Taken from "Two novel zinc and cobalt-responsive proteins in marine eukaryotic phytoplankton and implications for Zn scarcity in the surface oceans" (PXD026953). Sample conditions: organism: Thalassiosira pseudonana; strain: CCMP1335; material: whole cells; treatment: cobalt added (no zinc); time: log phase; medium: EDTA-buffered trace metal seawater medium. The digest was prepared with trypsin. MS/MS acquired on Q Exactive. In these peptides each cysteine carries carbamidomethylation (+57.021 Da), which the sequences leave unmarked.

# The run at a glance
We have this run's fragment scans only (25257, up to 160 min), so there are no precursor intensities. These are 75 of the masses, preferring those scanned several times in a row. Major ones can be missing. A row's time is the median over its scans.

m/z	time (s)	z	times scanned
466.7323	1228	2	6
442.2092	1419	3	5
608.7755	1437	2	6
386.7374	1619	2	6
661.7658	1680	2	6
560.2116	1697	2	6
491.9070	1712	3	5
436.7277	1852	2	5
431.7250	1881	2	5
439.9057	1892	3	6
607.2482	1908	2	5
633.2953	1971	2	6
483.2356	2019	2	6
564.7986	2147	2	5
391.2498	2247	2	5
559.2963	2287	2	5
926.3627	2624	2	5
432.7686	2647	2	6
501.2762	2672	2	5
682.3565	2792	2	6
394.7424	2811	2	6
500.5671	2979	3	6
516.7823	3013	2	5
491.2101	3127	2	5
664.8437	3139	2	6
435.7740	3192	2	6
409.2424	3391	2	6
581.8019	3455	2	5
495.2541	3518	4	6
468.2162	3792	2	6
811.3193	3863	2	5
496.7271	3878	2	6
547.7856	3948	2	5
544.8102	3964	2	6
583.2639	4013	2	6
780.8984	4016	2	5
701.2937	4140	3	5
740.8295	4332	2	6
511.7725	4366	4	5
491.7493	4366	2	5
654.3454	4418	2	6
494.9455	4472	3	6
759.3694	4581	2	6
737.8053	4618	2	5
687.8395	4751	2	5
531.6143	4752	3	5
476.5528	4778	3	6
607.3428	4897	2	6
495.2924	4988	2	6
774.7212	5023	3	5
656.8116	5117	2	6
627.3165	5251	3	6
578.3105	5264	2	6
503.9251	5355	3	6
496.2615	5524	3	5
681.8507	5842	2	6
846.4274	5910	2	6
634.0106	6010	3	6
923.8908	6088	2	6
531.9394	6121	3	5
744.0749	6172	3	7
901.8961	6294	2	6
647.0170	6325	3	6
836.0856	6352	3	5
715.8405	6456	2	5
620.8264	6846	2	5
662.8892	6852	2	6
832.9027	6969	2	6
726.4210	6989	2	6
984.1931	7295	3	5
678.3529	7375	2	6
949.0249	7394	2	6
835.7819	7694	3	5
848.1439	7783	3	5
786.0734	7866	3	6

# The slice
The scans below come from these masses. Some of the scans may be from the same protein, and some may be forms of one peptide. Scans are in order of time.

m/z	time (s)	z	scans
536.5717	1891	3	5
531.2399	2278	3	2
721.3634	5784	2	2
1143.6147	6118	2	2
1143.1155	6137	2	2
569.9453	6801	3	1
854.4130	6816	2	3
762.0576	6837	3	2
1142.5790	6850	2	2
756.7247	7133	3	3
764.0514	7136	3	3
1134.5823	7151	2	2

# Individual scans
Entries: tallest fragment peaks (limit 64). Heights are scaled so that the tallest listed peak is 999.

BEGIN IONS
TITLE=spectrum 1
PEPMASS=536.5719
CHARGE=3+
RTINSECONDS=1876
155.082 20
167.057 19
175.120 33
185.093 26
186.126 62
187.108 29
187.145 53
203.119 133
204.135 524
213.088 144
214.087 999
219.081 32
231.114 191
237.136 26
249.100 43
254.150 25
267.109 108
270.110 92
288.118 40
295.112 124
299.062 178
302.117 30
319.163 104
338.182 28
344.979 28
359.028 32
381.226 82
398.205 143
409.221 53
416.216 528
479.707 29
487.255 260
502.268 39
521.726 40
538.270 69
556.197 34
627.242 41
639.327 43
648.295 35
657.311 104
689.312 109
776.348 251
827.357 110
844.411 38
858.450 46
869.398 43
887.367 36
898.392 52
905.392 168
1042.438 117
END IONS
Likeliest peptide: FM(+15.99)ATVHESSDAPDGK [secure, 99%]
Peak identities:
m/z 185.093: internal PD-CO
m/z 186.126: y2-H2O
m/z 187.108: y2-NH3
m/z 204.135: y2
m/z 213.088: internal PD
m/z 219.081: internal M(+15.99)A
m/z 231.114: b2-CH4SO
m/z 237.136: internal VH
m/z 249.100: internal HE-H2O
m/z 267.109: internal HE
m/z 270.110: internal PDG
m/z 295.112: b2
m/z 319.163: y3
m/z 338.182: internal TVH
m/z 398.205: y4-H2O
m/z 409.221: internal ATVH
m/z 416.216: y4
m/z 487.255: y5
m/z 502.268: b5-CH4SO
m/z 521.726: y10^2
m/z 639.327: b6-CH4SO
m/z 648.295: y13-H2O^2
m/z 657.311: y13^2
m/z 689.312: y7
m/z 776.348: y8
m/z 887.367: y9-H2O
m/z 905.392: y9
m/z 1042.438: y10

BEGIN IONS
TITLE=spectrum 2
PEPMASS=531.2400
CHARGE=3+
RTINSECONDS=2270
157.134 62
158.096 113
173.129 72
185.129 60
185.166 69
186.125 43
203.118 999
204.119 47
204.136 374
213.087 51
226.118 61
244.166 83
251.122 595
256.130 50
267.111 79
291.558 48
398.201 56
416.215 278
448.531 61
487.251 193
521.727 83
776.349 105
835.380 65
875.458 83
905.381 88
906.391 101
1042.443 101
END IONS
Compared with scan 1, this peptide measures about 16.00 Da lighter. The peaks in common include scan 1's y2, y4, y5, y8, y9, y10 and y10^2.
Likeliest peptide: FMATVHESSDAPDGK [probable, 90%]
Peak identities:
m/z 186.125: y2-H2O
m/z 204.136: y2
m/z 213.087: internal PD
m/z 251.122: a2
m/z 267.111: internal HE
m/z 398.201: y4-H2O
m/z 416.215: y4
m/z 487.251: y5
m/z 521.727: y10^2
m/z 776.349: y8
m/z 905.381: y9
m/z 906.391: y9+i
m/z 1042.443: y10

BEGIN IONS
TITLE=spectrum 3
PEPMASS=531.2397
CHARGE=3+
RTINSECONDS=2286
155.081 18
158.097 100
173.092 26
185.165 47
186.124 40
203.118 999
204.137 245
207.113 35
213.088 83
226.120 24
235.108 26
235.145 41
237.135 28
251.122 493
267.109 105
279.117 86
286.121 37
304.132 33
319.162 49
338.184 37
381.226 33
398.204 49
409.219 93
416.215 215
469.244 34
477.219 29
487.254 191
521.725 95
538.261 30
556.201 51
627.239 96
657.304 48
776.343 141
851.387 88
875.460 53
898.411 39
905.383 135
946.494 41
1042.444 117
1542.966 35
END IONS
Same precursor as scan 2 and at about the same time. Recurring here: that scan's y2, y4, y5, y8, y9, y10 and y10^2.
Likeliest peptide: FMATVHESSDAPDGK [secure, 99%]
Peak identities:
m/z 155.081: internal AT-H2O
m/z 173.092: internal AT
m/z 186.124: y2-H2O
m/z 204.137: y2
m/z 213.088: internal PD
m/z 237.135: internal VH
m/z 251.122: a2
m/z 267.109: internal HE
m/z 279.117: b2
m/z 286.121: internal MAT-H2O
m/z 304.132: internal MAT
m/z 319.162: y3
m/z 338.184: internal TVH
m/z 398.204: y4-H2O
m/z 409.219: internal ATVH
m/z 416.215: y4
m/z 469.244: y5-H2O
m/z 487.254: y5
m/z 521.725: y10^2
m/z 657.304: y13^2
m/z 776.343: y8
m/z 905.383: y9
m/z 1042.444: y10

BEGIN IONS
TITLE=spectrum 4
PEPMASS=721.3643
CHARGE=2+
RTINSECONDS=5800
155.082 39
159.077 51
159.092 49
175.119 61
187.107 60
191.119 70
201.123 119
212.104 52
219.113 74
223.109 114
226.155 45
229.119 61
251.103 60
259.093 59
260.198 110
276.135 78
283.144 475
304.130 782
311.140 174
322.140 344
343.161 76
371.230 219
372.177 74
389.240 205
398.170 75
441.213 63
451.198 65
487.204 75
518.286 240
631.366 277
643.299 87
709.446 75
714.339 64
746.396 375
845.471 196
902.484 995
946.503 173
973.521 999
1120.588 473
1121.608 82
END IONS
Likeliest peptide: ASYFAGVDIEELK [secure, 99%]
Peak identities:
m/z 159.077: b2
m/z 191.119: internal FA-CO
m/z 201.123: internal DI-CO
m/z 219.113: internal FA
m/z 223.109: internal SY-CO
m/z 229.119: internal DI
m/z 251.103: internal SY
m/z 259.093: internal EE
m/z 260.198: y2
m/z 276.135: internal FAG
m/z 283.144: internal YF-CO
m/z 304.130: b3-H2O
m/z 311.140: internal YF
m/z 322.140: b3
m/z 343.161: internal AGVD
m/z 371.230: y3-H2O
m/z 372.177: internal IEE
m/z 389.240: y3
m/z 398.170: internal SYF
m/z 451.198: b4-H2O
m/z 487.204: internal DIEE
m/z 518.286: y4
m/z 631.366: y5
m/z 746.396: y6
m/z 845.471: y7
m/z 902.484: y8
m/z 973.521: y9
m/z 1120.588: y10

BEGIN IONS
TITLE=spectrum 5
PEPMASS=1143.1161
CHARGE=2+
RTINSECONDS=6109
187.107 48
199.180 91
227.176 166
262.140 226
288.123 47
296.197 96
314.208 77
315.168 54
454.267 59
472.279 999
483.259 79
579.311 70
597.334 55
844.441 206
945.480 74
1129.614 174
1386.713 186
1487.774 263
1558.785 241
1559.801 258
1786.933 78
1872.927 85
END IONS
Likeliest peptide: LISVSNLATGEAALTGESVPIDK [secure, 99%]
Peak identities:
m/z 187.107: internal SV
m/z 199.180: a2
m/z 227.176: b2
m/z 262.140: y2
m/z 296.197: b3-H2O
m/z 314.208: b3
m/z 315.168: internal SNL
m/z 454.267: y4-H2O
m/z 472.279: y4
m/z 597.334: b6-NH3
m/z 844.441: y8
m/z 945.480: y9
m/z 1129.614: y11
m/z 1386.713: y14
m/z 1487.774: y15
m/z 1558.785: y16
m/z 1559.801: y16+i
m/z 1872.927: y19

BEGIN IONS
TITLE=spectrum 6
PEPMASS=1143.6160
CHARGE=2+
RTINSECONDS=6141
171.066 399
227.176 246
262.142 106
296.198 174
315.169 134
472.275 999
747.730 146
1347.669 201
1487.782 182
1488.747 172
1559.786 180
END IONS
Likeliest peptide: LISVSNLATGEAALTGESVPIDK isolated at M+1 [uncertain, 60%]
Peak identities:
m/z 227.176: b2
m/z 262.142: y2
m/z 296.198: b3-H2O
m/z 315.169: internal SNL
m/z 472.275: y4
m/z 1487.782: y15

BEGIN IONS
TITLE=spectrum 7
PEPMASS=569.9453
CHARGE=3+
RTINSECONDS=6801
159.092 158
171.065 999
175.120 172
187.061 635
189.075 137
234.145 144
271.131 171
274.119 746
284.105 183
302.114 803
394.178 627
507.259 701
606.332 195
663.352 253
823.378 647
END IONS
Likeliest peptide: DWIQSALACGVLCSK [secure, 99%]
Peak identities:
m/z 159.092: imm. W
m/z 189.075: y3-NH3^2
m/z 234.145: y2
m/z 274.119: a2
m/z 284.105: b2-H2O
m/z 302.114: b2
m/z 394.178: y3
m/z 507.259: y4
m/z 606.332: y5
m/z 663.352: y6
m/z 823.378: y7

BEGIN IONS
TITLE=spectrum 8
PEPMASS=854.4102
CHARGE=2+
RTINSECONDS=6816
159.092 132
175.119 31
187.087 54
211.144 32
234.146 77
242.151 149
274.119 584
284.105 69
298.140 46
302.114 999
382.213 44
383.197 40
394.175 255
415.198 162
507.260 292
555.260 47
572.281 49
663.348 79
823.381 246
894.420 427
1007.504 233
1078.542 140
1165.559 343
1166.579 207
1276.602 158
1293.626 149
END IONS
The same neutral mass as scan 7, at another charge and at about the same time. The peaks in common include scan 7's b2, y2, y3, y4, y6 and y7.
Likeliest peptide: DWIQSALACGVLCSK [secure, 99%]
Peak identities:
m/z 159.092: imm. W
m/z 234.146: y2
m/z 242.151: internal IQ
m/z 274.119: a2
m/z 284.105: b2-H2O
m/z 302.114: b2
m/z 394.175: y3
m/z 415.198: b3
m/z 507.260: y4
m/z 663.348: y6
m/z 823.381: y7
m/z 894.420: y8
m/z 1007.504: y9
m/z 1078.542: y10
m/z 1165.559: y11
m/z 1276.602: y12-NH3
m/z 1293.626: y12

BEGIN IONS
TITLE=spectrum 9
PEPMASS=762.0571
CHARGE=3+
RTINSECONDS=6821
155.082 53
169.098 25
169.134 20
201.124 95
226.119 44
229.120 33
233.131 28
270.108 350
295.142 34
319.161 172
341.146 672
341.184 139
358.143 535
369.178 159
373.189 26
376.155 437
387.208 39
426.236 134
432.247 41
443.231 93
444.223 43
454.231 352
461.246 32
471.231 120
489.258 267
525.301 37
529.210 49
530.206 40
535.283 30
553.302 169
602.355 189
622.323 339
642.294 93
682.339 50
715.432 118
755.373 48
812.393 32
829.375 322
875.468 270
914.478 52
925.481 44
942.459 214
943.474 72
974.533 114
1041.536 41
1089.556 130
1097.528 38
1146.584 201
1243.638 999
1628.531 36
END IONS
Likeliest peptide: EVM(+15.99)IPAGDIVPGDVCLLGLGDK [secure, 99%]
Peak identities:
m/z 155.082: internal PG
m/z 169.098: internal PA
m/z 201.124: a2
m/z 226.119: internal PAG
m/z 229.120: b2
m/z 270.108: internal PGD
m/z 319.161: y3
m/z 341.146: internal PAGD
m/z 358.143: b3-H2O
m/z 369.178: internal VPGD
m/z 373.189: internal VCL
m/z 376.155: b3
m/z 387.208: internal CLL
m/z 432.247: y4
m/z 454.231: internal PAGDI
m/z 471.231: b4-H2O
m/z 529.210: internal PGDVC
m/z 553.302: internal PAGDIV
m/z 602.355: y6
m/z 622.323: y12^2
m/z 642.294: internal PGDVCL
m/z 715.432: y7
m/z 829.375: b8
m/z 875.468: y8
m/z 942.459: b9
m/z 974.533: y9
m/z 1041.536: b10
m/z 1089.556: y10
m/z 1146.584: y11
m/z 1243.638: y12

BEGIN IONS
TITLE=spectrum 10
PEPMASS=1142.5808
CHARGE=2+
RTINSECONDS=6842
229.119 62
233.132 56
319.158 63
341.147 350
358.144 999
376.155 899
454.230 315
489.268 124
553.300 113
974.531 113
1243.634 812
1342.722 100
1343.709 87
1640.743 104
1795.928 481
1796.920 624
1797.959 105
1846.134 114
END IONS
Same neutral mass as scan 9, at another charge and at about the same time. Recurring here: that scan's b2, b3, y3, y9 and y12.
Likeliest peptide: EVM(+15.99)IPAGDIVPGDVCLLGLGDK [probable, 90%]
Peak identities:
m/z 229.119: b2
m/z 319.158: y3
m/z 341.147: internal PAGD
m/z 358.144: b3-H2O
m/z 376.155: b3
m/z 454.230: internal PAGDI
m/z 489.268: y5
m/z 553.300: internal PAGDIV
m/z 974.531: y9
m/z 1243.634: y12
m/z 1342.722: y13
m/z 1795.928: b17
m/z 1796.920: b17+i

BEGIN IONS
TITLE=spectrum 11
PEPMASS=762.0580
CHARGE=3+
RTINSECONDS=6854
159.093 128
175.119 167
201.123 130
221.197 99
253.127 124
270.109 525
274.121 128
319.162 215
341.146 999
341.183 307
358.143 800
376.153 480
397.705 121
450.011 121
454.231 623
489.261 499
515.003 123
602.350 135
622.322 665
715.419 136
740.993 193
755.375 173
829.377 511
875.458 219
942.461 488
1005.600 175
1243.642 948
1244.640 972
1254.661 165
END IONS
Same precursor as scan 9. Shared peaks include scan 9's b3, b8, b9, y3, y6, y8, y12 and y12^2.
Likeliest peptide: EVM(+15.99)IPAGDIVPGDVCLLGLGDK [probable, 90%]
Peak identities:
m/z 201.123: a2
m/z 270.109: internal PGD
m/z 274.121: internal CL
m/z 319.162: y3
m/z 341.146: internal PAGD
m/z 358.143: b3-H2O
m/z 376.153: b3
m/z 454.231: internal PAGDI
m/z 489.261: y5
m/z 602.350: y6
m/z 622.322: y12^2
m/z 829.377: b8
m/z 875.458: y8
m/z 942.461: b9
m/z 1243.642: y12
m/z 1244.640: y12+i

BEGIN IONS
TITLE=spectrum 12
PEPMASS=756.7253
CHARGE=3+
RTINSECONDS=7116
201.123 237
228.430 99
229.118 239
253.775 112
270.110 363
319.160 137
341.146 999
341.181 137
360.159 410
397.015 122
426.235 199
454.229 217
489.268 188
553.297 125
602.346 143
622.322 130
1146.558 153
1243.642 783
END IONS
Relative to scan 10, the neutral mass is about 15.99 Da lighter. Recurring here: that scan's b2, y3, y5 and y12. Shifted by that mass: that scan's b3 to 360.159.
Likeliest peptide: EVMIPAGDIVPGDVCLLGLGDK [probable, 90%]
Peak identities:
m/z 201.123: a2
m/z 229.118: b2
m/z 270.110: internal PGD
m/z 319.160: y3
m/z 341.146: internal PAGD
m/z 360.159: b3
m/z 454.229: internal PAGDI
m/z 489.268: y5
m/z 553.297: internal PAGDIV
m/z 602.346: y6
m/z 622.322: y12^2
m/z 1243.642: y12

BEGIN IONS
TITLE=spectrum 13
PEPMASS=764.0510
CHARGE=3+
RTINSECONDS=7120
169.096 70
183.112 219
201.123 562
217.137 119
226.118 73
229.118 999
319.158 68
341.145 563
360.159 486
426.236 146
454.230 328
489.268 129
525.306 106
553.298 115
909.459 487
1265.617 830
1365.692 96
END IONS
Likeliest peptide: EVMIPAGDIVPGDVCLLGLGDK + a sodium ion in place of a proton (+21.982 Da) (site open) [uncertain, 40%]
Peak identities:
m/z 169.096: internal PA
m/z 201.123: a2
m/z 226.118: internal PAG
m/z 229.118: b2
m/z 341.145: y3
m/z 360.159: b3
m/z 454.230: y4
m/z 553.298: internal PAGDIV
m/z 909.459: y18^2
m/z 1265.617: y12

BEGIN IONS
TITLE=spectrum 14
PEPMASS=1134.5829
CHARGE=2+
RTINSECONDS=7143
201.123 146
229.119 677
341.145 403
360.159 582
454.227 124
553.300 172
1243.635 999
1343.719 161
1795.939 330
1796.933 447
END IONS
The same neutral mass as scan 12, at another charge and at about the same time. Shared peaks include that scan's b2, b3 and y12.
Likeliest peptide: EVMIPAGDIVPGDVCLLGLGDK [uncertain, 60%]
Peak identities:
m/z 201.123: a2
m/z 229.119: b2
m/z 341.145: internal PAGD
m/z 360.159: b3
m/z 454.227: internal PAGDI
m/z 553.300: internal PAGDIV
m/z 1243.635: y12
m/z 1795.939: y18
m/z 1796.933: y18+i

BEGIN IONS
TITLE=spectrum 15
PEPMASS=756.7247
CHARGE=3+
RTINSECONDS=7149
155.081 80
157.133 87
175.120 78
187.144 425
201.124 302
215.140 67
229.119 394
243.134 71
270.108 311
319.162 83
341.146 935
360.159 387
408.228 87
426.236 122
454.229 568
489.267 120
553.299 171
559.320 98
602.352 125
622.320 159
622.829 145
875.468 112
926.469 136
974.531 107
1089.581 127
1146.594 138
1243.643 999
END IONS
Same precursor as scan 12. The peaks in common include that scan's b2, b3, y3, y5, y6, y12 and y12^2.
Likeliest peptide: EVMIPAGDIVPGDVCLLGLGDK [secure, 98%]
Peak identities:
m/z 155.081: internal PG
m/z 201.124: a2
m/z 229.119: b2
m/z 270.108: internal PGD
m/z 319.162: y3
m/z 341.146: internal PAGD
m/z 360.159: b3
m/z 454.229: internal PAGDI
m/z 489.267: y5
m/z 553.299: internal PAGDIV
m/z 602.352: y6
m/z 622.320: y12^2
m/z 875.468: y8
m/z 926.469: b9
m/z 974.531: y9
m/z 1146.594: y11
m/z 1243.643: y12

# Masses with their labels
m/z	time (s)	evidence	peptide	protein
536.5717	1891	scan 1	FM(+15.99)ATVHESSDAPDGK	P-type sodium-transporting ATPase4 (B8C1L0)
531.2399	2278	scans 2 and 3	FMATVHESSDAPDGK	P-type sodium-transporting ATPase4 (B8C1L0)
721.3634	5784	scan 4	ASYFAGVDIEELK	P-type sodium-transporting ATPase4 (B8C1L0)
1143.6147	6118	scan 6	LISVSNLATGEAALTGESVPIDK isolated at M+1 (uncertain)	P-type sodium-transporting ATPase4 (B8C1L0), if the peptide is right
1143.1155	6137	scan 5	LISVSNLATGEAALTGESVPIDK	P-type sodium-transporting ATPase4 (B8C1L0)
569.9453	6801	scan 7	DWIQSALACGVLCSK	P-type sodium-transporting ATPase4 (B8C1L0)
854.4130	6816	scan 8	DWIQSALACGVLCSK	P-type sodium-transporting ATPase4 (B8C1L0)
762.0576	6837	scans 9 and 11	EVM(+15.99)IPAGDIVPGDVCLLGLGDK	P-type sodium-transporting ATPase4 (B8C1L0)
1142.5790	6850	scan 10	EVM(+15.99)IPAGDIVPGDVCLLGLGDK	P-type sodium-transporting ATPase4 (B8C1L0)
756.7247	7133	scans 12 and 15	EVMIPAGDIVPGDVCLLGLGDK	P-type sodium-transporting ATPase4 (B8C1L0)
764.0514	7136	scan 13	EVMIPAGDIVPGDVCLLGLGDK and a sodium ion in place of a proton (+21.982 Da), position not fixed by the fragments (only a guess)	P-type sodium-transporting ATPase4 (B8C1L0), if the peptide is right
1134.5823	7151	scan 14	EVMIPAGDIVPGDVCLLGLGDK (uncertain)	P-type sodium-transporting ATPase4 (B8C1L0), if the peptide is right

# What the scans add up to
- Scans 1, 2, 3, 4, 5, 7, 8, 9, 10, 11, 12 and 15: 5 peptides of P-type sodium-transporting ATPase4 (THAPSDRAFT_34487, B8C1L0, Thalassiosira pseudonana). These scans cover residues 142-163, 170-192, 399-413, 437-449 and 466-480 of its 941 residues. Scans 6, 13 and 14 may belong here too.